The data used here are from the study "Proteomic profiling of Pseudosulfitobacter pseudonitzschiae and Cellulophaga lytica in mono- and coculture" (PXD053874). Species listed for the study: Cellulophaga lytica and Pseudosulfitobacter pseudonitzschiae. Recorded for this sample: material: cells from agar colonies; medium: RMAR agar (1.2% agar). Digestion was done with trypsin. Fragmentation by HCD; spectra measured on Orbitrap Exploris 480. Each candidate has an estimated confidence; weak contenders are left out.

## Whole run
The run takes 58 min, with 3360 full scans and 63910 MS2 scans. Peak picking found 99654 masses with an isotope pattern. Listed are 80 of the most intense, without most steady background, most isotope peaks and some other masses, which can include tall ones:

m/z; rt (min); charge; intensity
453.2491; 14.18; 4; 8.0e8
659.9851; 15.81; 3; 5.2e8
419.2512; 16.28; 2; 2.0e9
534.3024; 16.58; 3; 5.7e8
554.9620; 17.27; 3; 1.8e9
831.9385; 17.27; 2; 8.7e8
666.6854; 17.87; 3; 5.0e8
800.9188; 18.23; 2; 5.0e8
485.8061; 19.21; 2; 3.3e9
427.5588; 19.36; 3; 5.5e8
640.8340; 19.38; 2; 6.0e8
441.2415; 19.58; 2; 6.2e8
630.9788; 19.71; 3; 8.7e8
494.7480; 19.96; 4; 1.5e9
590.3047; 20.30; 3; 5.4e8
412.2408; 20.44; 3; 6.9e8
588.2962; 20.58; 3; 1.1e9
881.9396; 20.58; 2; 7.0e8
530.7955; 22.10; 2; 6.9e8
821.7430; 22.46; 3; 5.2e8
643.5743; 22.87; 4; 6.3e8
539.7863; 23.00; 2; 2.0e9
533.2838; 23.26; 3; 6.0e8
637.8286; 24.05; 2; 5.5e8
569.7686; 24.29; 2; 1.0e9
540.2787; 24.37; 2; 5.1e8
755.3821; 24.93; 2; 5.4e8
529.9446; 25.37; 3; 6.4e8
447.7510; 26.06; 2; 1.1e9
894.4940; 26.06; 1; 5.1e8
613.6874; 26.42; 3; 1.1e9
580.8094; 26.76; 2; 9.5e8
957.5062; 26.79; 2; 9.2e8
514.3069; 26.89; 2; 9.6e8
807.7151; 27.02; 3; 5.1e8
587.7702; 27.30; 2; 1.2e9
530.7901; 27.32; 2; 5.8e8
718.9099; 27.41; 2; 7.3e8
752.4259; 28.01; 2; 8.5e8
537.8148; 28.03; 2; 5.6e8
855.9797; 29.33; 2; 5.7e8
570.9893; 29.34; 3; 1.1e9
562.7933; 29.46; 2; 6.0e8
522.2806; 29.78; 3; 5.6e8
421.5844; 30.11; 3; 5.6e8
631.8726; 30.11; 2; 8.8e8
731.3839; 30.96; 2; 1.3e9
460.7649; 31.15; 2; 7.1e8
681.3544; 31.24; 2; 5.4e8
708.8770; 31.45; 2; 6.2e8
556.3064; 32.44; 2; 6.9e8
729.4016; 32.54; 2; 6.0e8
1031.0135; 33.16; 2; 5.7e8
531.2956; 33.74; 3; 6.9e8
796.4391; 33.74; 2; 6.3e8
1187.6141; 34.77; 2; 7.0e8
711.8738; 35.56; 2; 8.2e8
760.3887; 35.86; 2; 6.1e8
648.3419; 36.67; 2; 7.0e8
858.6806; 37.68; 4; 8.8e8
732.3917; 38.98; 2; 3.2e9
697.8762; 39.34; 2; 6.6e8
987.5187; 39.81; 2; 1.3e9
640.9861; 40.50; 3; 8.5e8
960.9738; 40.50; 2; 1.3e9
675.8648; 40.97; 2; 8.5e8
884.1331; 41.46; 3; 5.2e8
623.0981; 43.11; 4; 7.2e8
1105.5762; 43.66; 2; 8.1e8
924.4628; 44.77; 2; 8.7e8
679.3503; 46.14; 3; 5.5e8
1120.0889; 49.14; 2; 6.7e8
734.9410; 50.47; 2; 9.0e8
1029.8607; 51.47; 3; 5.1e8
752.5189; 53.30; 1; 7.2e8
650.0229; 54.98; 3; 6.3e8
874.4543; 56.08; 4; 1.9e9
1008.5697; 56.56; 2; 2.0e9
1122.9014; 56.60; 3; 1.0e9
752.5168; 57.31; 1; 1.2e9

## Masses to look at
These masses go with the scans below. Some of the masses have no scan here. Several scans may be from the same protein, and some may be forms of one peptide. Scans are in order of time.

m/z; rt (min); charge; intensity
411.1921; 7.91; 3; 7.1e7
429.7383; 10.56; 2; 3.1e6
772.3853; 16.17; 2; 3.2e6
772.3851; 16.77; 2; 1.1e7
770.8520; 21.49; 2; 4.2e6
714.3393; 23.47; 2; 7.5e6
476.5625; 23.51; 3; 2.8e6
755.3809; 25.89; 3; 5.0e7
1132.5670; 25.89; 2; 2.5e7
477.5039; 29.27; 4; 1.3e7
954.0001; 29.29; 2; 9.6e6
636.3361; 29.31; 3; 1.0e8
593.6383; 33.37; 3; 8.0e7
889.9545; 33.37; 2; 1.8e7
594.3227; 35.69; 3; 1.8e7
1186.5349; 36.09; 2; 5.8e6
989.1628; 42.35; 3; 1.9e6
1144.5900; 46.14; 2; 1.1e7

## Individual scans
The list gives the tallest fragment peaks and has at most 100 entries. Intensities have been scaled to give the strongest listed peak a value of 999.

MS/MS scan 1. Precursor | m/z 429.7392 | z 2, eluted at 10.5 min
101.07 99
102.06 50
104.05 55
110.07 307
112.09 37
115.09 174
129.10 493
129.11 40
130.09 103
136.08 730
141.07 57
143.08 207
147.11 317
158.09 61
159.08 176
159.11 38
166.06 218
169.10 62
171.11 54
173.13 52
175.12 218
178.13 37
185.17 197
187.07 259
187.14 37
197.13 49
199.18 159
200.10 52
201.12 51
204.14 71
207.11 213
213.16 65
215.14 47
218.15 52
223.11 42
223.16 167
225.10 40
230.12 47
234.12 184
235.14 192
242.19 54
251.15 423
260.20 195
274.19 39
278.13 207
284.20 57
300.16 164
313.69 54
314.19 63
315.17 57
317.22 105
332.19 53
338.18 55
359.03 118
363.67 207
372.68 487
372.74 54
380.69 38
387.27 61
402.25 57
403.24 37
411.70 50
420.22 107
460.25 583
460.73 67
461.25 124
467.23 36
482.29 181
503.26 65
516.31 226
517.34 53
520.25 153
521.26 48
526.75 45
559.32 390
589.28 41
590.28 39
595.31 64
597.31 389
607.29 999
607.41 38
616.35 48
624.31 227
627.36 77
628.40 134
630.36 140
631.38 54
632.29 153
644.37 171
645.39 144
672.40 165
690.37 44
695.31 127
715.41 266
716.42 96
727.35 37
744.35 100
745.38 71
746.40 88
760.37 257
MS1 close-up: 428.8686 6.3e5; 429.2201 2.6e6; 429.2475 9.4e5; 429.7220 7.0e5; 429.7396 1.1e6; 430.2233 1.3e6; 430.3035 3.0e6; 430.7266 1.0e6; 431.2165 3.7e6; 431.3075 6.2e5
Matched peaks: {"101.07": "imm Q", "102.06": "imm E", "129.10": "y1-H2O", "130.09": "y1-NH3", "147.11": "y1", "159.08": "a2", "187.07": "b2", "204.14": "y2", "300.16": "b3", "315.17": "y3-NH3", "332.19": "y3", "460.25": "y5", "559.32": "y6", "672.40": "y7"}
Putative peptide: GELVGAQGK
Estimated confidence: confident
Next best: none
From: Gliding motility-associated lipoprotein GldK (Celly_0759, F0RCB4)
Likely co-fragmented peptide: AAAQEIVR/2 at m/z 429.25, with b2 143.08, y1 175.12, y3 387.27, y4 516.31, y5 644.37, y6 715.41

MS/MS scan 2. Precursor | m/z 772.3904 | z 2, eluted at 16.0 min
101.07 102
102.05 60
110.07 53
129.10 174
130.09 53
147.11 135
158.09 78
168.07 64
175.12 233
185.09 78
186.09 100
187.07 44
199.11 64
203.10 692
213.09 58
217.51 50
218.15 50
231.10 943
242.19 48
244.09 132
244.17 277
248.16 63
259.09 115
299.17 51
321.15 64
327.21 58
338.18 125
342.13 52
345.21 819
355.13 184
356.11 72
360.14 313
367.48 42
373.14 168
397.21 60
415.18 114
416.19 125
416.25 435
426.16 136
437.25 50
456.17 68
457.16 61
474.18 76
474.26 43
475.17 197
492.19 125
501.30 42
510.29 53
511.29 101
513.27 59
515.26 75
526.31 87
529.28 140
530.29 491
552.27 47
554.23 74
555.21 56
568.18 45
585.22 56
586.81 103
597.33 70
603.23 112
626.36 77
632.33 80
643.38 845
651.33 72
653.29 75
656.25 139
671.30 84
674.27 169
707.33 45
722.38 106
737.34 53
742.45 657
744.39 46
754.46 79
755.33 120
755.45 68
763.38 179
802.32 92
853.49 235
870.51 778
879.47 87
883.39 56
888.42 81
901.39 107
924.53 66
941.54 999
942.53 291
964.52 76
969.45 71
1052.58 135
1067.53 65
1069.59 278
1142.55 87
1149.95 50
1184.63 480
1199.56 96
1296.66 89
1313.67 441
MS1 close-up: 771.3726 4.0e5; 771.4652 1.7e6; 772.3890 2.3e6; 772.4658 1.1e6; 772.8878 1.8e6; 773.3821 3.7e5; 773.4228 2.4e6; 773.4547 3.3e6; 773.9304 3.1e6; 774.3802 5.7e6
Matched peaks: {"101.07": "imm Q", "102.05": "imm E", "129.10": "y1-H2O", "130.09": "y1-NH3", "147.11": "y1", "158.09": "internal NA-CO", "186.09": "internal NA", "199.11": "internal PT", "203.10": "a2", "213.09": "b2-H2O", "231.10": "b2", "244.09": "internal DQ", "248.16": "y2", "259.09": "internal EE", "299.17": "internal AQV", "327.21": "y3-H2O", "342.13": "b3-H2O", "345.21": "y3", "355.13": "internal EDQ-H2O", "360.14": "b3", "373.14": "internal EDQ", "416.25": "y4", "457.16": "b4-H2O", "475.17": "b4", "513.27": "y5-NH3", "530.29": "y5", "585.22": "b5-H2O", "603.23": "b5", "643.38": "y6", "656.25": "b6-H2O", "674.27": "b6", "742.45": "y7", "763.38": "parent-H2O^2", "802.32": "b7", "870.51": "y8", "883.39": "b8-H2O", "901.39": "b8", "941.54": "y9", "1052.58": "y10-NH3", "1184.63": "y11", "1199.56": "b11", "1296.66": "y12-NH3", "1313.67": "y12"}
Putative peptide: TEEDQAQVLNAPTK
Estimated confidence: probable
Next best: none
From: Gliding motility-associated lipoprotein GldK (Celly_0759, F0RCB4)

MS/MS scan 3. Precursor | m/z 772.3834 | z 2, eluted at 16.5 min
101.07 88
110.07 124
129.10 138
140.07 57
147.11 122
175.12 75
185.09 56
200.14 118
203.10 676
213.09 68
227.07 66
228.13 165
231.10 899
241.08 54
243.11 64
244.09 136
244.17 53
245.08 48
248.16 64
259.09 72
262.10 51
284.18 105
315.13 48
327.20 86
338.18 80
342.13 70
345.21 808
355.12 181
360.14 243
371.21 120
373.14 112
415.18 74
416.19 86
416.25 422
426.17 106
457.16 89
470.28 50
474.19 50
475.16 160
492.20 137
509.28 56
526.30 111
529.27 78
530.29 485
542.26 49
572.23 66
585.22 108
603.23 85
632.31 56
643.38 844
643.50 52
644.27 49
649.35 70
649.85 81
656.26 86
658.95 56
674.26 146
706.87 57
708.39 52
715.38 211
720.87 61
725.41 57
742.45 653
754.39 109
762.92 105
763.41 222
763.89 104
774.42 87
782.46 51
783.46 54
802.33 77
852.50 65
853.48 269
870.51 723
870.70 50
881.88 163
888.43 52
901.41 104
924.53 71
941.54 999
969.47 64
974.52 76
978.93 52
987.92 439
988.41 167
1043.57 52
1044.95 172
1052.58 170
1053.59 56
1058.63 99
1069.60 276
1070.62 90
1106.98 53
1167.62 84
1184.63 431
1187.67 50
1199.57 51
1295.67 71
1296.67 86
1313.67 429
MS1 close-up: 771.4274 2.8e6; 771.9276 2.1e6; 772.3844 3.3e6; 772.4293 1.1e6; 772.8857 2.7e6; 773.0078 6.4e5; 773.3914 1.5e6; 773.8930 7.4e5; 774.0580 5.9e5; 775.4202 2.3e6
Same precursor as scan 2. Shared peaks include that scan's y4, y5, y6, y7, y8, y9, y11 and y12.
Matched peaks: {"101.07": "imm Q", "129.10": "y1-H2O", "147.11": "y1", "200.14": "internal QV-CO", "203.10": "a2", "213.09": "b2-H2O", "227.07": "internal ED-H2O", "228.13": "internal QV", "231.10": "b2", "241.08": "internal EE-H2O", "244.09": "internal DQ", "245.08": "internal ED", "248.16": "y2", "259.09": "internal EE", "315.13": "internal DQA", "327.20": "y3-H2O", "342.13": "b3-H2O", "345.21": "y3", "360.14": "b3", "416.25": "y4", "457.16": "b4-H2O", "475.16": "b4", "526.30": "y10-H2O^2", "530.29": "y5", "585.22": "b5-H2O", "603.23": "b5", "643.38": "y6", "656.26": "b6-H2O", "674.26": "b6", "725.41": "y7-NH3", "742.45": "y7", "802.33": "b7", "852.50": "y8-H2O", "853.48": "y8-NH3", "870.51": "y8", "924.53": "y9-NH3", "941.54": "y9", "1052.58": "y10-NH3", "1069.60": "y10", "1167.62": "y11-NH3", "1184.63": "y11", "1199.57": "b11", "1295.67": "y12-H2O", "1296.67": "y12-H2O+i", "1313.67": "y12"}
Putative peptide: TEEDQAQVLNAPTK
Estimated confidence: confident
Next best: none
From: Gliding motility-associated lipoprotein GldK (Celly_0759, F0RCB4)

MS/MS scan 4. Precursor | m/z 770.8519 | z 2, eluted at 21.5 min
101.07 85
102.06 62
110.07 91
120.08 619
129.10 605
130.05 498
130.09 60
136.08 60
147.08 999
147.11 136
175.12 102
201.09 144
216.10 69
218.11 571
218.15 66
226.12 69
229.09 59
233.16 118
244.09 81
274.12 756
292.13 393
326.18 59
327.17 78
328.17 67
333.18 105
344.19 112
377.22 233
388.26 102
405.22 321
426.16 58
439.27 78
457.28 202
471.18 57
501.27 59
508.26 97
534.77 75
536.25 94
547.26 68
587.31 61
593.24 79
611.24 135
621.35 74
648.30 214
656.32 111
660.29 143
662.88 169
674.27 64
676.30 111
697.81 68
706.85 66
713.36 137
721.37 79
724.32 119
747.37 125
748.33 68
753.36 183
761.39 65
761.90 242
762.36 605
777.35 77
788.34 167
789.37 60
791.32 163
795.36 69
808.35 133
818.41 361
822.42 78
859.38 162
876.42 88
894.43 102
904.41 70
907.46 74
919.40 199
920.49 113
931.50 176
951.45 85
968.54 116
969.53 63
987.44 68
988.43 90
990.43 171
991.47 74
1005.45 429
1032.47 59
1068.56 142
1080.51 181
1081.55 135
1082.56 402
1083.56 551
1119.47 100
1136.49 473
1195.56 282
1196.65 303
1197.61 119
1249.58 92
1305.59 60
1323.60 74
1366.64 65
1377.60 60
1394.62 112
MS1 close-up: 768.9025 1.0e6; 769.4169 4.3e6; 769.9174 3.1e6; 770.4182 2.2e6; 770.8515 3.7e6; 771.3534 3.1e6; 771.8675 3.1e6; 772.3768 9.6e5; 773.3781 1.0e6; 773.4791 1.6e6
Matched peaks: {"101.07": "imm Q", "102.06": "imm E", "120.08": "imm F", "130.05": "y1-NH3", "147.08": "y1", "201.09": "y2-NH3", "218.11": "y2", "274.12": "b3-H2O", "292.13": "b3", "377.22": "a4", "405.22": "b4", "536.25": "b5", "697.81": "b13^2", "721.37": "b7", "822.42": "b8", "951.45": "b9", "987.44": "y9-H2O", "988.43": "y9-NH3", "1005.45": "y9", "1080.51": "b10", "1119.47": "y10-NH3", "1136.49": "y10", "1249.58": "y11", "1305.59": "b12-H2O", "1323.60": "b12", "1366.64": "a13", "1377.60": "b13-NH3", "1394.62": "b13"}
Putative peptide: GSFIMGKTEEDQAQ
Estimated confidence: confident
Next best: none
From: Gliding motility-associated lipoprotein GldK (Celly_0759, F0RCB4)

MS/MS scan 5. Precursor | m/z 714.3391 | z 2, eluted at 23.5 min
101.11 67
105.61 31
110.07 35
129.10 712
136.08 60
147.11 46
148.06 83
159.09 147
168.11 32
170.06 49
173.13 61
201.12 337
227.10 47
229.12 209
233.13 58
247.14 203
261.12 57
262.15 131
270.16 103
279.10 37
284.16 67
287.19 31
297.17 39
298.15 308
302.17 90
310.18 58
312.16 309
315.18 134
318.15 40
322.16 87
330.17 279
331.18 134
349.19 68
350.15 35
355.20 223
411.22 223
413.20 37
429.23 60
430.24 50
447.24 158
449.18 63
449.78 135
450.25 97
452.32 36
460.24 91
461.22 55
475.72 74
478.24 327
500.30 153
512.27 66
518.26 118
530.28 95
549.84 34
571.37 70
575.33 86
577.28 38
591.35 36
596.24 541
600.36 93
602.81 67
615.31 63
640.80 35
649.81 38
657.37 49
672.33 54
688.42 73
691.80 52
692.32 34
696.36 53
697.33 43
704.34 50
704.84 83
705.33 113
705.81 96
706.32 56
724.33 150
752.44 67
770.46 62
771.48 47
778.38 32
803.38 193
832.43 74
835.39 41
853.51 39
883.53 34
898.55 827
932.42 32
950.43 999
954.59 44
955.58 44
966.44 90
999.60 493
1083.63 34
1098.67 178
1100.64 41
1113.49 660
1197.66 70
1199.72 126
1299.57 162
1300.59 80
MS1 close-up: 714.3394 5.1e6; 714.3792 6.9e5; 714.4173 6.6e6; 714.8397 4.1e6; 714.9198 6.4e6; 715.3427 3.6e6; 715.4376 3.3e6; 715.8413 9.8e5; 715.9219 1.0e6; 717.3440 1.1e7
Matched peaks: {"101.11": "a1", "136.08": "imm Y", "148.06": "y1", "159.09": "imm W", "279.10": "y2", "287.19": "a2", "297.17": "b2-H2O", "298.15": "b2-NH3", "315.18": "b2", "318.15": "internal PYG", "355.20": "internal PEK", "449.18": "internal PYGM", "450.25": "a3", "460.24": "b3-H2O", "461.22": "b3-NH3", "475.72": "y8^2", "478.24": "b3", "518.26": "internal YPEK", "596.24": "y5", "615.31": "internal PEKPY", "640.80": "b10^2", "672.33": "internal PEKPYG", "704.34": "b5", "705.33": "parent-H2O^2", "706.32": "y6-H2O", "724.33": "y6", "832.43": "b6", "932.42": "y8-H2O", "950.43": "y8", "1113.49": "y9", "1299.57": "y10"}
Putative peptide: KWYPEKPYGME
Estimated confidence: confident
Next best: none
From: Gliding motility-associated lipoprotein GldK (Celly_0759, F0RCB4)

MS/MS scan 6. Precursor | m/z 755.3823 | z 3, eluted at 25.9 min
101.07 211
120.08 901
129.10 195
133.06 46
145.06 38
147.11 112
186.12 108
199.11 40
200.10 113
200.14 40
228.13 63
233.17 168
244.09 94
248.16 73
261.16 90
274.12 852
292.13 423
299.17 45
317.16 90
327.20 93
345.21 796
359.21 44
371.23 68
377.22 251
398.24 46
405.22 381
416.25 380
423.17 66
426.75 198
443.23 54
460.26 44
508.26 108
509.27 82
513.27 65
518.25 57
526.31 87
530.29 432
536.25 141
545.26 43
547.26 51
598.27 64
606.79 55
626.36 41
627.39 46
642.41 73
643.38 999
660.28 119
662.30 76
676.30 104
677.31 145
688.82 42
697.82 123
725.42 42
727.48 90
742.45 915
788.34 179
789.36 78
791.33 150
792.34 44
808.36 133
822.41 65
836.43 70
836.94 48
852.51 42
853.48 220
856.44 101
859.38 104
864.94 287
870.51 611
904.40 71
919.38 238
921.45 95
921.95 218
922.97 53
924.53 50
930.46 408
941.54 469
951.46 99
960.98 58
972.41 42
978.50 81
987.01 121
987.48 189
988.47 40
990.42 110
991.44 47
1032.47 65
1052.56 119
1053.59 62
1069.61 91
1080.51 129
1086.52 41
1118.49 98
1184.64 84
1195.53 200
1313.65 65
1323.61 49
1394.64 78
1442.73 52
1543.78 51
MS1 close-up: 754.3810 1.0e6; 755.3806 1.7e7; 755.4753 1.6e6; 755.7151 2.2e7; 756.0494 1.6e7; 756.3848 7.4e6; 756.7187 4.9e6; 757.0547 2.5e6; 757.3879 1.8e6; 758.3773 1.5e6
Compared with scan 2, this peptide measures about 720.36 Da heavier. Shared peaks include that scan's y3, y4, y5, y6, y7, y8, y9 and y11. Shifted by that mass: that scan's b2 to 951.46 (b9 here), b3 to 1080.51 (b10 here), b4 to 1195.53 (b11 here), b6 to 1394.64 (b13 here).
Matched peaks: {"101.07": "imm Q", "120.08": "imm F", "129.10": "y1-H2O", "145.06": "b2", "147.11": "y1", "186.12": "internal GK", "199.11": "internal PT", "200.10": "internal QA", "200.14": "internal QV-CO", "228.13": "internal QV", "233.17": "internal FI-CO", "244.09": "internal DQ", "248.16": "y2", "261.16": "internal FI", "274.12": "b3-H2O", "292.13": "b3", "299.17": "internal AQV", "317.16": "internal MGK", "327.20": "y3-H2O", "345.21": "y3", "377.22": "a4", "398.24": "y4-H2O", "405.22": "b4", "416.25": "y4", "426.75": "y8-H2O^2", "508.26": "a5", "513.27": "y5-NH3", "518.25": "b5-H2O", "526.31": "y10-H2O^2", "530.29": "y5", "536.25": "b5", "598.27": "b11^2", "643.38": "y6", "662.30": "b12^2", "688.82": "b13-H2O^2", "697.82": "b13^2", "725.42": "y7-NH3", "742.45": "y7", "822.41": "b8", "836.43": "y15^2", "853.48": "y8-NH3", "856.44": "y16-NH3^2", "864.94": "y16^2", "870.51": "y8", "921.45": "y17-H2O^2", "921.95": "y17-NH3^2", "930.46": "y17^2", "941.54": "y9", "951.46": "b9", "978.50": "y18-NH3^2", "987.01": "y18^2", "1069.61": "y10", "1080.51": "b10", "1184.64": "y11", "1195.53": "b11", "1394.64": "b13", "1543.78": "y14"}
Putative peptide: GSFIMGKTEEDQAQVLNAPTK
Estimated confidence: confident
Next best: none
From: Gliding motility-associated lipoprotein GldK (Celly_0759, F0RCB4)

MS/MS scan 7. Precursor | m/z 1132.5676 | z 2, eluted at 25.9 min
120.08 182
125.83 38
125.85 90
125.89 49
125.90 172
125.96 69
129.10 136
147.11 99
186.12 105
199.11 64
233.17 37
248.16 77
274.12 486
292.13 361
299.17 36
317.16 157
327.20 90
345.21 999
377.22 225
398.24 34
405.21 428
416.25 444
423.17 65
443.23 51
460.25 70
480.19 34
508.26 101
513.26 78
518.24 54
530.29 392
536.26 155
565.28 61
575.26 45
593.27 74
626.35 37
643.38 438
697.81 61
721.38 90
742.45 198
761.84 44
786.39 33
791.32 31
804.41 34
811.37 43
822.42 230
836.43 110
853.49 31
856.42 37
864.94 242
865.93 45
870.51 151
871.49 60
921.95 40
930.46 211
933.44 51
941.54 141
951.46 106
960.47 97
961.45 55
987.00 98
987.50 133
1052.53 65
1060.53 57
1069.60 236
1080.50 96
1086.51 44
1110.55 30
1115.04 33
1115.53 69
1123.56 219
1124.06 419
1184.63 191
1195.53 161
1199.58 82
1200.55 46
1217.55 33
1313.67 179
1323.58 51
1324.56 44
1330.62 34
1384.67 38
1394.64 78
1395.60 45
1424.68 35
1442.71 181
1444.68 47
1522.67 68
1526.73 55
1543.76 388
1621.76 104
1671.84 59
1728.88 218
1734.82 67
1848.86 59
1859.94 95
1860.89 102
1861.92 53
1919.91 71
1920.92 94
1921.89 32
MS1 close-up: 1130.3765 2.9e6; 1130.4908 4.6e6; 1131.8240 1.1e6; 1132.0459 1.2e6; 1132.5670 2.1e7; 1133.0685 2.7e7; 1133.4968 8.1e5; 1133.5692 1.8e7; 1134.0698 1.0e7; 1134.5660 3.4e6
The same neutral mass as scan 6, at another charge and at about the same time. Recurring here: scan 6's y9, y10, y11, y14, y15^2, y16^2, y17^2 and y18^2.
Matched peaks: {"120.08": "imm F", "129.10": "y1-H2O", "147.11": "y1", "186.12": "internal GK", "199.11": "internal PT", "248.16": "y2", "274.12": "b3-H2O", "292.13": "b3", "299.17": "internal AQV", "317.16": "internal MGK", "327.20": "y3-H2O", "345.21": "y3", "377.22": "a4", "398.24": "y4-H2O", "405.21": "b4", "416.25": "y4", "508.26": "a5", "513.26": "y5-NH3", "518.24": "b5-H2O", "530.29": "y5", "536.26": "b5", "565.28": "a6", "575.26": "b6-H2O", "593.27": "b6", "626.35": "y6-NH3", "643.38": "y6", "697.81": "b13^2", "721.38": "b7", "742.45": "y7", "761.84": "b14^2", "804.41": "b8-H2O", "811.37": "b15^2", "822.42": "b8", "836.43": "y15^2", "853.49": "y8-NH3", "856.42": "y16-NH3^2", "864.94": "y16^2", "870.51": "y8", "921.95": "y17-NH3^2", "930.46": "y17^2", "933.44": "b9-H2O", "941.54": "y9", "951.46": "b9", "960.47": "b18^2", "987.00": "y18^2", "987.50": "y18^2+i", "1060.53": "y19^2", "1069.60": "y10", "1080.50": "b10", "1123.56": "parent-H2O^2", "1124.06": "parent-NH3^2", "1184.63": "y11", "1195.53": "b11", "1313.67": "y12", "1323.58": "b12", "1394.64": "b13", "1424.68": "y13-H2O", "1442.71": "y13", "1522.67": "b14", "1526.73": "y14-NH3", "1543.76": "y14", "1621.76": "b15", "1671.84": "y15", "1728.88": "y16", "1734.82": "b16", "1848.86": "b17", "1859.94": "y17", "1919.91": "b18", "1920.92": "b18+i"}
Putative peptide: GSFIMGKTEEDQAQVLNAPTK
Estimated confidence: confident
Next best: none
From: Gliding motility-associated lipoprotein GldK (Celly_0759, F0RCB4)

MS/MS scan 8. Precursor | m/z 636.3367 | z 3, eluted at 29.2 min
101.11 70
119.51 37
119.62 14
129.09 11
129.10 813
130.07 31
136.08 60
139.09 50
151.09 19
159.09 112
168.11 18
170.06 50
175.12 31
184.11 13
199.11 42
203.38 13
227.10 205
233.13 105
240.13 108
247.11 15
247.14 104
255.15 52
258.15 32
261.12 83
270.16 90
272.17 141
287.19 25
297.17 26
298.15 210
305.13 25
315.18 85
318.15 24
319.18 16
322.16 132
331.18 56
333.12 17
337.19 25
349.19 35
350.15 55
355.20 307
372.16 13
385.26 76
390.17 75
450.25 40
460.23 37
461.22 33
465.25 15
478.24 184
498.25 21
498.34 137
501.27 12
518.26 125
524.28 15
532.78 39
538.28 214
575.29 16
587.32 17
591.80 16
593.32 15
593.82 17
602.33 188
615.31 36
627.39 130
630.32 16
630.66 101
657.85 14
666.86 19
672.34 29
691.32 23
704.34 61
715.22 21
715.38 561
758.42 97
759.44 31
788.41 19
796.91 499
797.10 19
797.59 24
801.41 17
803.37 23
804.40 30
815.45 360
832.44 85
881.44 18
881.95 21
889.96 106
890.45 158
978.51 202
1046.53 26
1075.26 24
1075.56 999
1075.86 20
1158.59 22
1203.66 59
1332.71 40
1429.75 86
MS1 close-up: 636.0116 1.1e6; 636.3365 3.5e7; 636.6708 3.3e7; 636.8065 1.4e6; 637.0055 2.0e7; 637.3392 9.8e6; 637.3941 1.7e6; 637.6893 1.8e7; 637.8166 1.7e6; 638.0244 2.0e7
Compared with scan 5, the neutral mass is about 479.32 Da heavier. Shared peaks include that scan's b2, b3, b5 and b6. Moved by the same mass: that scan's y1 to 627.39 (y5 here), y2 to 758.42 (y6 here), y5 to 1075.56 (y9 here), y6 to 1203.66 (y10 here), y8 to 1429.75 (y12 here).
Matched peaks: {"101.11": "a1", "136.08": "imm Y", "159.09": "imm W", "175.12": "y1", "199.11": "internal PE-CO", "227.10": "internal PE", "233.13": "internal YP-CO", "240.13": "internal EK-H2O", "255.15": "y2-NH3", "258.15": "internal EK", "261.12": "internal YP", "272.17": "y2", "287.19": "a2", "297.17": "b2-H2O", "298.15": "b2-NH3", "315.18": "b2", "318.15": "internal PYG", "322.16": "internal WY-CO", "337.19": "internal PEK-H2O", "350.15": "internal WY", "355.20": "internal PEK", "372.16": "internal YPE-H2O", "385.26": "y3", "390.17": "internal YPE", "450.25": "a3", "460.23": "b3-H2O", "461.22": "b3-NH3", "465.25": "b7^2", "478.24": "b3", "498.34": "y4", "518.26": "internal YPEK", "538.28": "y9^2", "575.29": "b4", "593.32": "y10-H2O^2", "593.82": "y10-NH3^2", "602.33": "y10^2", "615.31": "internal PEKPY", "627.39": "y5", "630.66": "parent-NH3^3", "657.85": "y11-H2O^2", "672.34": "internal PEKPYG", "691.32": "internal PYGMEL", "704.34": "b5", "715.38": "y12^2", "758.42": "y6", "796.91": "y13^2", "815.45": "y7", "832.44": "b6", "881.44": "y14-NH3^2", "889.96": "y14^2", "890.45": "y14^2+i", "978.51": "y8", "1075.56": "y9", "1203.66": "y10", "1332.71": "y11", "1429.75": "y12"}
Putative peptide: KWYPEKPYGMELIPR
Estimated confidence: confident
Next best: none
From: Gliding motility-associated lipoprotein GldK (Celly_0759, F0RCB4)

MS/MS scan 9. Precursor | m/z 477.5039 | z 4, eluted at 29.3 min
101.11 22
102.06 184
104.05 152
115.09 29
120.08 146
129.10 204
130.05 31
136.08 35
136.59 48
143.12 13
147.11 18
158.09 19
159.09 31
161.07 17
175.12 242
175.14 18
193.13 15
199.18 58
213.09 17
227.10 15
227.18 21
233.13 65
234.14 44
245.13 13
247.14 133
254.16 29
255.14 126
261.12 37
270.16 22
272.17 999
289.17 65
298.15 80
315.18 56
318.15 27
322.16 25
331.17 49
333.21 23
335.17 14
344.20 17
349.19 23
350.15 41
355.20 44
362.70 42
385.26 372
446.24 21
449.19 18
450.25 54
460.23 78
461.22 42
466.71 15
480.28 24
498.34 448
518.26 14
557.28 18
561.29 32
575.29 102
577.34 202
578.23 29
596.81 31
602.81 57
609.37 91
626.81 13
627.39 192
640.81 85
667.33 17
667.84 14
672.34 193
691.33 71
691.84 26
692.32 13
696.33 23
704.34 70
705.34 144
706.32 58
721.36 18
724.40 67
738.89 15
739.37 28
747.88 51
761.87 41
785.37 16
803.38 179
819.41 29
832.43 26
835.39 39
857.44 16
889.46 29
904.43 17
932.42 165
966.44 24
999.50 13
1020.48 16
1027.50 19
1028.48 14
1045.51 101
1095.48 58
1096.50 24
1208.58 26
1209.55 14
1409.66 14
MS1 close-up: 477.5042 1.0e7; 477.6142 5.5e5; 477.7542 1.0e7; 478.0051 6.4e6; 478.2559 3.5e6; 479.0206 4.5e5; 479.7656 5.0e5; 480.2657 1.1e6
Same neutral mass as scan 8, in a different charge state and at about the same time. Recurring here: that scan's b2, b5, b6, y1, y2, y3, y4 and y5.
Matched peaks: {"101.11": "a1", "102.06": "imm E", "104.05": "imm M", "136.08": "imm Y", "136.59": "y2^2", "158.09": "b2^2", "159.09": "imm W", "175.12": "y1", "193.13": "y3^2", "199.18": "internal LI-CO", "227.10": "internal PE", "227.18": "internal LI", "233.13": "internal YP-CO", "254.16": "y2-H2O", "255.14": "y2-NH3", "261.12": "internal YP", "272.17": "y2", "298.15": "b2-NH3", "315.18": "b2", "318.15": "internal PYG", "322.16": "internal WY-CO", "350.15": "internal WY", "355.20": "internal PEK", "385.26": "y3", "446.24": "internal KPYG", "449.19": "internal PYGM", "450.25": "a3", "460.23": "b3-H2O", "461.22": "b3-NH3", "498.34": "y4", "518.26": "internal YPEK", "578.23": "internal PYGME", "609.37": "y5-H2O", "627.39": "y5", "640.81": "b10^2", "672.34": "internal PEKPYG", "696.33": "b11-H2O^2", "704.34": "b5", "705.34": "b11^2", "761.87": "b12^2", "832.43": "b6", "1409.66": "b11"}
Putative peptide: KWYPEKPYGMELIPR
Estimated confidence: confident
Next best: none
From: Gliding motility-associated lipoprotein GldK (Celly_0759, F0RCB4)
Likely co-fragmented peptide: ETFPFVSK/2 at m/z 477.75, with y1 147.11, y2 234.14, y3 333.21, y4 480.28, y5 577.34, b6 721.36, y6 724.40

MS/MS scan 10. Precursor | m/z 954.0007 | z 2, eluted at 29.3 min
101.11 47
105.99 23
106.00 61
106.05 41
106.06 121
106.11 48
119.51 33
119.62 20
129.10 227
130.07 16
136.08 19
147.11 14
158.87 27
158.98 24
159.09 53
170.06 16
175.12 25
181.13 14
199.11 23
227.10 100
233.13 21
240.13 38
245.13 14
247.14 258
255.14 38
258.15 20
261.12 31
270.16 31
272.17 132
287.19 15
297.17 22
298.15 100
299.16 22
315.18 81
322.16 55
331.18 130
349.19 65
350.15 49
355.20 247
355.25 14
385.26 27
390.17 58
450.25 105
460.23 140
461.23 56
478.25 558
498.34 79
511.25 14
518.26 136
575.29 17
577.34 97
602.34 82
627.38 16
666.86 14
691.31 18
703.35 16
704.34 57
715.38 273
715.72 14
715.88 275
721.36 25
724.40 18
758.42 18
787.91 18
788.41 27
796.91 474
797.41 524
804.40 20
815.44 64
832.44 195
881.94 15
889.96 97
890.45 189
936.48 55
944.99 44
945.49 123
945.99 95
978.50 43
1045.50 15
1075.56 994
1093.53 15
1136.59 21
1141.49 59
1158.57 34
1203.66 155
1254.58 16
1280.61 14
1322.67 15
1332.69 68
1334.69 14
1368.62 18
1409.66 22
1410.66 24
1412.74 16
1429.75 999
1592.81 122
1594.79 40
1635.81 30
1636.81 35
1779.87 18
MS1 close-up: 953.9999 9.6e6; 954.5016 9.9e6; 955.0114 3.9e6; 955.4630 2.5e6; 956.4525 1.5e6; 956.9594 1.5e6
The same neutral mass as scan 9, at another charge and at about the same time. The peaks in common include scan 9's b5, b6, b11, y1, y2, y3, y4 and y5.
Matched peaks: {"101.11": "a1", "136.08": "imm Y", "159.09": "imm W", "175.12": "y1", "199.11": "internal PE-CO", "227.10": "internal PE", "233.13": "internal YP-CO", "240.13": "internal EK-H2O", "255.14": "y2-NH3", "258.15": "internal EK", "261.12": "internal YP", "272.17": "y2", "287.19": "a2", "297.17": "b2-H2O", "298.15": "b2-NH3", "315.18": "b2", "322.16": "internal WY-CO", "350.15": "internal WY", "355.20": "internal PEK", "385.26": "y3", "390.17": "internal YPE", "450.25": "a3", "460.23": "b3-H2O", "478.25": "b3", "498.34": "y4", "518.26": "internal YPEK", "575.29": "b4", "602.34": "y10^2", "627.38": "y5", "666.86": "y11^2", "691.31": "internal PYGMEL", "704.34": "b5", "715.38": "y12^2", "715.88": "y12^2+i", "758.42": "y6", "787.91": "y13-H2O^2", "788.41": "y13-NH3^2", "796.91": "y13^2", "797.41": "y13^2+i", "815.44": "y7", "832.44": "b6", "889.96": "y14^2", "890.45": "y14^2+i", "944.99": "parent-H2O^2", "945.49": "parent-NH3^2", "978.50": "y8", "1075.56": "y9", "1203.66": "y10", "1280.61": "b10", "1332.69": "y11", "1409.66": "b11", "1410.66": "b11+i", "1412.74": "y12-NH3", "1429.75": "y12", "1592.81": "y13", "1635.81": "b13", "1636.81": "b13+i"}
Putative peptide: KWYPEKPYGMELIPR
Estimated confidence: confident
Next best: none
From: Gliding motility-associated lipoprotein GldK (Celly_0759, F0RCB4)

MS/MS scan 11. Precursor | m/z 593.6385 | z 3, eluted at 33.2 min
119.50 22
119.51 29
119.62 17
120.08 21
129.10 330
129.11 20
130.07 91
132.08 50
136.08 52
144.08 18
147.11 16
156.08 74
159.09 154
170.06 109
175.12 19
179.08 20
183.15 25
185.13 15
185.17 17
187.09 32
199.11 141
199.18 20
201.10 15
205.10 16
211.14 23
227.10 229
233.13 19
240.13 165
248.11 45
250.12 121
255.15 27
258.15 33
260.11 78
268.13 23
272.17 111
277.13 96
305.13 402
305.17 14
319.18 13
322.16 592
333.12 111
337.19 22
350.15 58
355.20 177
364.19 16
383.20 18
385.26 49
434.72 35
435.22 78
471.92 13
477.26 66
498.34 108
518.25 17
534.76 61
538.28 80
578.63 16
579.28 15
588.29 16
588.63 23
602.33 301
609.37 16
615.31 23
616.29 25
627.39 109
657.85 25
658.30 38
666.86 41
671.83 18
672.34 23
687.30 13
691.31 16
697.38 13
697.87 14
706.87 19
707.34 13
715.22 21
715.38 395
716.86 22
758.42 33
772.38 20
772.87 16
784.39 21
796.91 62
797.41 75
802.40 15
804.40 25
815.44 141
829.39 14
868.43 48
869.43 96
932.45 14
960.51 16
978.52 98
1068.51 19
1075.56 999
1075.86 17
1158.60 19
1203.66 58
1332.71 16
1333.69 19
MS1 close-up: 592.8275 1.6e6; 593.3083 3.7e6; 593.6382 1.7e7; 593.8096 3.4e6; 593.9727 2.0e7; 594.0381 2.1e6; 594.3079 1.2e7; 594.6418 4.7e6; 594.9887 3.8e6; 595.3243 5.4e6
Compared with scan 9, this peptide measures about 128.09 Da lighter. Shared peaks include that scan's y1, y2, y3, y4 and y5.
Matched peaks: {"129.11": "imm R", "136.08": "imm Y", "159.09": "imm W", "175.12": "y1", "183.15": "internal IP-CO", "199.11": "internal PE-CO", "211.14": "internal IP", "227.10": "internal PE", "240.13": "internal EK-H2O", "255.15": "y2-NH3", "258.15": "internal EK", "272.17": "y2", "322.16": "a2", "337.19": "internal PEK-H2O", "350.15": "b2", "355.20": "internal PEK", "385.26": "y3", "477.26": "y12^3", "498.34": "y4", "538.28": "y9^2", "602.33": "y10^2", "609.37": "y5-H2O", "615.31": "internal PEKPY", "627.39": "y5", "657.85": "y11-H2O^2", "666.86": "y11^2", "672.34": "internal PEKPYG", "691.31": "internal PYGMEL", "706.87": "y12-NH3^2", "715.38": "y12^2", "758.42": "y6", "796.91": "y13^2", "797.41": "y13^2+i", "815.44": "y7", "960.51": "y8-H2O", "978.52": "y8", "1075.56": "y9", "1203.66": "y10", "1332.71": "y11"}
Putative peptide: WYPEKPYGMELIPR
Estimated confidence: confident
Next best: none
From: Gliding motility-associated lipoprotein GldK (Celly_0759, F0RCB4)

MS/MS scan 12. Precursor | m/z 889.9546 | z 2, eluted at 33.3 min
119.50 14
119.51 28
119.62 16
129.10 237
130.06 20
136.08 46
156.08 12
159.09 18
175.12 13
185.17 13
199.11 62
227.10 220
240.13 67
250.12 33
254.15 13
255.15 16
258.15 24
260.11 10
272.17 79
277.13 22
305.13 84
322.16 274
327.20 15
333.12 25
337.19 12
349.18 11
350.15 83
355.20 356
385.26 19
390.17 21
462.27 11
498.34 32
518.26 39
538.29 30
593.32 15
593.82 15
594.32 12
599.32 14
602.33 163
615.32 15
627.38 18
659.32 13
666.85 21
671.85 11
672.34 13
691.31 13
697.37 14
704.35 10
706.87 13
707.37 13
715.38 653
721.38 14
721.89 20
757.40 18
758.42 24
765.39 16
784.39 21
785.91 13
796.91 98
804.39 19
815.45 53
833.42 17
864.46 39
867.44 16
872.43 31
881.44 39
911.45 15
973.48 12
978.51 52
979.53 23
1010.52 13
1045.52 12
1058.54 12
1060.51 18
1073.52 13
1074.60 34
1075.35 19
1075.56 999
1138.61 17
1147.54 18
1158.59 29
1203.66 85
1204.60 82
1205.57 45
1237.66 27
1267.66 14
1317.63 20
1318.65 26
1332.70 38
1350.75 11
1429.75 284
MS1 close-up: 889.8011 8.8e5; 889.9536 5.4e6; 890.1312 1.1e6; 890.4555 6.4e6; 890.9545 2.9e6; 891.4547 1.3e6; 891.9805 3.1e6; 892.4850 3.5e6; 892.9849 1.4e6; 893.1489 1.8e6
Same neutral mass as scan 11, at another charge and at about the same time. Shared peaks include scan 11's y9, y9^2, y10, y10^2, y11, y11^2, y12^2 and y13^2.
Matched peaks: {"136.08": "imm Y", "159.09": "imm W", "175.12": "y1", "199.11": "internal PE-CO", "227.10": "internal PE", "240.13": "internal EK-H2O", "255.15": "y2-NH3", "258.15": "internal EK", "272.17": "y2", "322.16": "a2", "337.19": "internal PEK-H2O", "350.15": "b2", "355.20": "internal PEK", "385.26": "y3", "390.17": "internal YPE", "498.34": "y4", "518.26": "internal YPEK", "538.29": "y9^2", "593.82": "y10-NH3^2", "602.33": "y10^2", "615.32": "internal PEKPY", "627.38": "y5", "666.85": "y11^2", "672.34": "internal PEKPYG", "691.31": "internal PYGMEL", "704.35": "b5", "706.87": "y12-NH3^2", "707.37": "y12-NH3^2+i", "715.38": "y12^2", "796.91": "y13^2", "815.45": "y7", "881.44": "parent-NH3^2", "978.51": "y8", "1058.54": "y9-NH3", "1075.56": "y9", "1203.66": "y10", "1332.70": "y11", "1429.75": "y12"}
Putative peptide: WYPEKPYGMELIPR
Estimated confidence: confident
Next best: none
From: Gliding motility-associated lipoprotein GldK (Celly_0759, F0RCB4)
Likely co-fragmented peptide: ATVAEGVHVPLYILGSSTDSAHLSSR/3 at m/z 889.80, with y3 349.18, y4 462.27, y7 757.40, b8 765.39, b9 864.46, b11 1074.60, y11 1147.54, b12 1237.66, y13 1317.63, b13 1350.75

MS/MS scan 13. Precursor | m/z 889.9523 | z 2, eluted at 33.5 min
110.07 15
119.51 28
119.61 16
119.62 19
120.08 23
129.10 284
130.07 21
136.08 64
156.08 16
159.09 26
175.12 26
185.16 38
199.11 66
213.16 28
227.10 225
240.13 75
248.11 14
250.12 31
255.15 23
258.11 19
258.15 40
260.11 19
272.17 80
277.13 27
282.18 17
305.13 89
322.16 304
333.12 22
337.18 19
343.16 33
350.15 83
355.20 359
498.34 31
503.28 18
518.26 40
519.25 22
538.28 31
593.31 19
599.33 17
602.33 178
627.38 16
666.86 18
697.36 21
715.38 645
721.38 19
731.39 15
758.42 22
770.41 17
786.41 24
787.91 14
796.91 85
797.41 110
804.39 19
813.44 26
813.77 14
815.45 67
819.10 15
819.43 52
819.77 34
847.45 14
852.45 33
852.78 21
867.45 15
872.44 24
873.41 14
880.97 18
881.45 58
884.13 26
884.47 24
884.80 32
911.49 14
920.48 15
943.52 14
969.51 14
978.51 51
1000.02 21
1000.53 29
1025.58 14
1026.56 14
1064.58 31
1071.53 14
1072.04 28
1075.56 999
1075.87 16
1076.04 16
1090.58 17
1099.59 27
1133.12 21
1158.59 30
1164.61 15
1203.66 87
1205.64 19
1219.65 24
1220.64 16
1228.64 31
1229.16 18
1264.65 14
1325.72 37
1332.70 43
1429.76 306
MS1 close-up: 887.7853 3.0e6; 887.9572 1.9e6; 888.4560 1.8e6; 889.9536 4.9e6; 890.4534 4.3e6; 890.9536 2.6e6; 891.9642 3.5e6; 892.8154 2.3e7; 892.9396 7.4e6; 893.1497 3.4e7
The same neutral mass as scan 11, in a different charge state and at about the same time. The peaks in common include scan 11's y9, y9^2, y10, y10^2, y11, y11^2, y12^2 and y13^2.
Matched peaks: {"136.08": "imm Y", "159.09": "imm W", "175.12": "y1", "199.11": "internal PE-CO", "227.10": "internal PE", "240.13": "internal EK-H2O", "255.15": "y2-NH3", "258.15": "internal EK", "272.17": "y2", "322.16": "a2", "337.18": "internal PEK-H2O", "350.15": "b2", "355.20": "internal PEK", "498.34": "y4", "518.26": "internal YPEK", "538.28": "y9^2", "602.33": "y10^2", "627.38": "y5", "666.86": "y11^2", "715.38": "y12^2", "758.42": "y6", "787.91": "y13-H2O^2", "796.91": "y13^2", "797.41": "y13^2+i", "815.45": "y7", "881.45": "parent-NH3^2", "978.51": "y8", "1075.56": "y9", "1203.66": "y10", "1332.70": "y11", "1429.76": "y12"}
Putative peptide: WYPEKPYGMELIPR
Estimated confidence: confident
Next best: none
From: Gliding motility-associated lipoprotein GldK (Celly_0759, F0RCB4)

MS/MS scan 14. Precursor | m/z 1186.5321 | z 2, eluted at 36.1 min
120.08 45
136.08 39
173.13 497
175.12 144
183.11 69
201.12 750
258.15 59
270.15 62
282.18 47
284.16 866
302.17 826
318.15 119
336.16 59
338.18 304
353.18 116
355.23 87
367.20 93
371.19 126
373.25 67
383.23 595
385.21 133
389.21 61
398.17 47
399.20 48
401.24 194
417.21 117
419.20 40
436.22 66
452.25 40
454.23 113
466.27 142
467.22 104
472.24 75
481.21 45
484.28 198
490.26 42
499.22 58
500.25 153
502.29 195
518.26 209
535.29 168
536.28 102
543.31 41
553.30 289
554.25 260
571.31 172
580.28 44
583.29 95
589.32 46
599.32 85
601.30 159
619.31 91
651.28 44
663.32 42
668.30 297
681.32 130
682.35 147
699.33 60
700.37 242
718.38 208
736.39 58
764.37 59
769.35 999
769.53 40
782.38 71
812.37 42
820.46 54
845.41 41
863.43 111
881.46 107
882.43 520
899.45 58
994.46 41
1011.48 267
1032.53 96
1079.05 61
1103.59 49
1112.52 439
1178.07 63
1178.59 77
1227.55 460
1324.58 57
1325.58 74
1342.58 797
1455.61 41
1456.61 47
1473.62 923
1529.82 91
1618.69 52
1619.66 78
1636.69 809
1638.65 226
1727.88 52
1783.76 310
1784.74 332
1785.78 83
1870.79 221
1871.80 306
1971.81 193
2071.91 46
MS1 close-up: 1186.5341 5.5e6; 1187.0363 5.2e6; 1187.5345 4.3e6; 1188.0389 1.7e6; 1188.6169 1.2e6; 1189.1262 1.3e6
Matched peaks: {"120.08": "imm F", "136.08": "imm Y", "173.13": "a2", "175.12": "y1", "183.11": "b2-H2O", "201.12": "b2", "284.16": "b3-H2O", "302.17": "b3", "318.15": "internal TSF-H2O", "336.16": "internal TSF", "338.18": "y2", "373.25": "a4", "383.23": "b4-H2O", "398.17": "internal SFY", "401.24": "b4", "467.22": "y3", "484.28": "b5-H2O", "499.22": "internal TSFY", "502.29": "b5", "554.25": "y4", "571.31": "b6-H2O", "589.32": "b6", "651.28": "y5-NH3", "668.30": "y5", "718.38": "b7-H2O", "736.39": "b7", "769.35": "y6", "882.43": "y7", "899.45": "b8", "994.46": "y8-NH3", "1011.48": "y8", "1112.52": "y9", "1227.55": "y10", "1324.58": "y11-H2O", "1325.58": "y11-H2O+i", "1342.58": "y11", "1455.61": "y12-H2O", "1456.61": "y12-NH3", "1473.62": "y12", "1618.69": "y13-H2O", "1619.66": "y13-NH3", "1636.69": "y13", "1783.76": "y14", "1870.79": "y15", "1871.80": "y15+i", "1971.81": "y16"}
Putative peptide: TVTVTSFYMDDTEITNSEYR
Estimated confidence: confident
Next best: none
From: Gliding motility-associated lipoprotein GldK (Celly_0759, F0RCB4)

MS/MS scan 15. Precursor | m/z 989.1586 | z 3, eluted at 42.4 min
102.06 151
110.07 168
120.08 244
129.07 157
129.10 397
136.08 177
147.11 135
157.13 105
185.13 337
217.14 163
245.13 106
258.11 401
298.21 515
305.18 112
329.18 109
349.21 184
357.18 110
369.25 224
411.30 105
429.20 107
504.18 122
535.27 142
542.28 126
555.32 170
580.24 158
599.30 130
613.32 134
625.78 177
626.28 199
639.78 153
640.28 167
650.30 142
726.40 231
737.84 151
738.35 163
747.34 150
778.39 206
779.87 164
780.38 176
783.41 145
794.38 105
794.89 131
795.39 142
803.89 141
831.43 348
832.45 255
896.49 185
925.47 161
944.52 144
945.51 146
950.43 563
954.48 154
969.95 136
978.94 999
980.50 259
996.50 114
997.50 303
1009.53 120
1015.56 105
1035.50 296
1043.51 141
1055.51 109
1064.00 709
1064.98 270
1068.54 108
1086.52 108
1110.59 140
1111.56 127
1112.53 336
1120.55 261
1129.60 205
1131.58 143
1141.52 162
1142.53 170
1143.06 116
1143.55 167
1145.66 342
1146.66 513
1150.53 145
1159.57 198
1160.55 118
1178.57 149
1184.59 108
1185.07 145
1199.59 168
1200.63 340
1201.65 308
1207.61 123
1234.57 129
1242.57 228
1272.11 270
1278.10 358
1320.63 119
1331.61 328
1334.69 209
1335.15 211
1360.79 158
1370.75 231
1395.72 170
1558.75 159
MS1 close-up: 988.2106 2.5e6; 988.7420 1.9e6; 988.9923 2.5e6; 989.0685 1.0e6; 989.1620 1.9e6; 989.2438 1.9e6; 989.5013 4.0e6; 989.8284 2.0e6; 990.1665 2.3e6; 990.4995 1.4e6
Matched peaks: {"102.06": "imm E", "120.08": "imm F", "129.10": "y1-H2O", "136.08": "imm Y", "147.11": "y1", "157.13": "a2", "185.13": "b2", "298.21": "b3", "349.21": "y3", "369.25": "internal AILA", "411.30": "b4", "429.20": "internal LADE", "535.27": "y5", "650.30": "y6", "726.40": "b7", "778.39": "y7", "779.87": "y15^2", "780.38": "y15^2+i", "925.47": "y8", "950.43": "y18^2", "969.95": "y19-H2O^2", "978.94": "y19^2", "996.50": "y9", "1035.50": "y20^2", "1064.00": "y21^2", "1120.55": "y22^2", "1142.53": "y10-NH3", "1145.66": "b12-H2O", "1159.57": "y10", "1185.07": "y23^2", "1207.61": "b24-NH3^2", "1242.57": "y24^2", "1278.10": "y25^2", "1331.61": "y12", "1558.75": "y15"}
Putative peptide: LAILADELGLGPEDGGIGDYAFKDADTTK
Estimated confidence: confident
Next best: none
From: Gliding motility-associated lipoprotein GldK (Celly_0759, F0RCB4)
Likely co-fragmented peptide: AGEVGSSAMPHKVNPIDFENSEGNLGIANAIFEHLSAK/4 at m/z 988.49, with b2 129.07, b3 258.11, y3 305.18, b4 357.18, y7 831.43, y8 944.52, y9 1015.56, y10 1129.60, y13 1370.75

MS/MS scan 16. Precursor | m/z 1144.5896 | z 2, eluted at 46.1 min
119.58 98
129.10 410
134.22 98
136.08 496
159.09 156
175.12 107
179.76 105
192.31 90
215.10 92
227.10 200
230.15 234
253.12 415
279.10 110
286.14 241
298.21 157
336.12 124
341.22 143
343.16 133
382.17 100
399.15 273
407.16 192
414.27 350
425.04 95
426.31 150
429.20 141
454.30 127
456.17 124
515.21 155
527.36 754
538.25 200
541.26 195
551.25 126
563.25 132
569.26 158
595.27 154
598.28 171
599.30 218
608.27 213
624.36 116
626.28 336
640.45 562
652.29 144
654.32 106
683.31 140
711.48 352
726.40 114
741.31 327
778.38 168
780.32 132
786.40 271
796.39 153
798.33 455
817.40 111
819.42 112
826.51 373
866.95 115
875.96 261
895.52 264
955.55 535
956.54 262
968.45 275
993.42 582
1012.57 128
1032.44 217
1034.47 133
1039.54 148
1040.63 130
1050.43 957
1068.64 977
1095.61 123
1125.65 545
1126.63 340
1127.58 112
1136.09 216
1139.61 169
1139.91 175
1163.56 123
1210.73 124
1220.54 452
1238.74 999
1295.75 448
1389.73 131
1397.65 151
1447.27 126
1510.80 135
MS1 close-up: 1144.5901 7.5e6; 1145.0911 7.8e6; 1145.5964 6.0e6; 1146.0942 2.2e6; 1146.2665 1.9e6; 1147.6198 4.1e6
Matched peaks: {"136.08": "imm Y", "227.10": "internal PE", "230.15": "b2", "253.12": "y2", "279.10": "internal DY", "286.14": "internal IGD", "298.21": "internal LAI", "336.12": "internal GDY", "341.22": "internal LGLG", "343.16": "internal DGGI", "399.15": "internal GPED", "407.16": "y4-H2O", "414.27": "b4", "426.31": "internal KLAI", "429.20": "internal LADE", "456.17": "internal PEDGG", "527.36": "b5", "538.25": "y5", "569.26": "internal PEDGGI", "595.27": "y6", "640.45": "b6", "652.29": "y7", "711.48": "b7", "826.51": "b8", "866.95": "b18-H2O^2", "875.96": "b18^2", "955.55": "b9", "993.42": "y10", "1032.44": "y11-H2O", "1040.63": "a10", "1050.43": "y11", "1068.64": "b10", "1125.65": "b11", "1136.09": "parent-NH3^2", "1220.54": "y13", "1238.74": "b12", "1295.75": "b13"}
Putative peptide: TKLAILADELGLGPEDGGIGDYA
Estimated confidence: confident
Next best: none
From: Gliding motility-associated lipoprotein GldK (Celly_0759, F0RCB4)

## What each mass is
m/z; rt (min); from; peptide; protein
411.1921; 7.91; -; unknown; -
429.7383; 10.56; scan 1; GELVGAQGK; Gliding motility-associated lipoprotein GldK (F0RCB4)
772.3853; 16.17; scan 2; TEEDQAQVLNAPTK; Gliding motility-associated lipoprotein GldK (F0RCB4)
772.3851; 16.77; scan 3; TEEDQAQVLNAPTK; Gliding motility-associated lipoprotein GldK (F0RCB4)
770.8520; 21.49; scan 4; GSFIMGKTEEDQAQ; Gliding motility-associated lipoprotein GldK (F0RCB4)
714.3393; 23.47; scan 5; KWYPEKPYGME; Gliding motility-associated lipoprotein GldK (F0RCB4)
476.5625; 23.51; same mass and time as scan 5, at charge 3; KWYPEKPYGME; Gliding motility-associated lipoprotein GldK (F0RCB4)
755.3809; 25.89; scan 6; GSFIMGKTEEDQAQVLNAPTK; Gliding motility-associated lipoprotein GldK (F0RCB4)
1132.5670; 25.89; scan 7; GSFIMGKTEEDQAQVLNAPTK; Gliding motility-associated lipoprotein GldK (F0RCB4)
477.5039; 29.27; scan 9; KWYPEKPYGMELIPR; Gliding motility-associated lipoprotein GldK (F0RCB4)
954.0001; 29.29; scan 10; KWYPEKPYGMELIPR; Gliding motility-associated lipoprotein GldK (F0RCB4)
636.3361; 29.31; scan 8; KWYPEKPYGMELIPR; Gliding motility-associated lipoprotein GldK (F0RCB4)
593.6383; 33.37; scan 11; WYPEKPYGMELIPR; Gliding motility-associated lipoprotein GldK (F0RCB4)
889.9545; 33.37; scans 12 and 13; WYPEKPYGMELIPR; Gliding motility-associated lipoprotein GldK (F0RCB4)
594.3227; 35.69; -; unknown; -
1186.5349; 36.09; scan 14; TVTVTSFYMDDTEITNSEYR; Gliding motility-associated lipoprotein GldK (F0RCB4)
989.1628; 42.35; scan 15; LAILADELGLGPEDGGIGDYAFKDADTTK; Gliding motility-associated lipoprotein GldK (F0RCB4)
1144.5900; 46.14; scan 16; TKLAILADELGLGPEDGGIGDYA; Gliding motility-associated lipoprotein GldK (F0RCB4)

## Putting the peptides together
- Scans 1, 2, 3, 4, 5, 6, 7, 8, 9, 10, 11, 12, 13, 14, 15 and 16: 10 peptides of Gliding motility-associated lipoprotein GldK (Celly_0759, F0RCB4). These scans cover residues 19-83 and 96-126 of its 446 residues.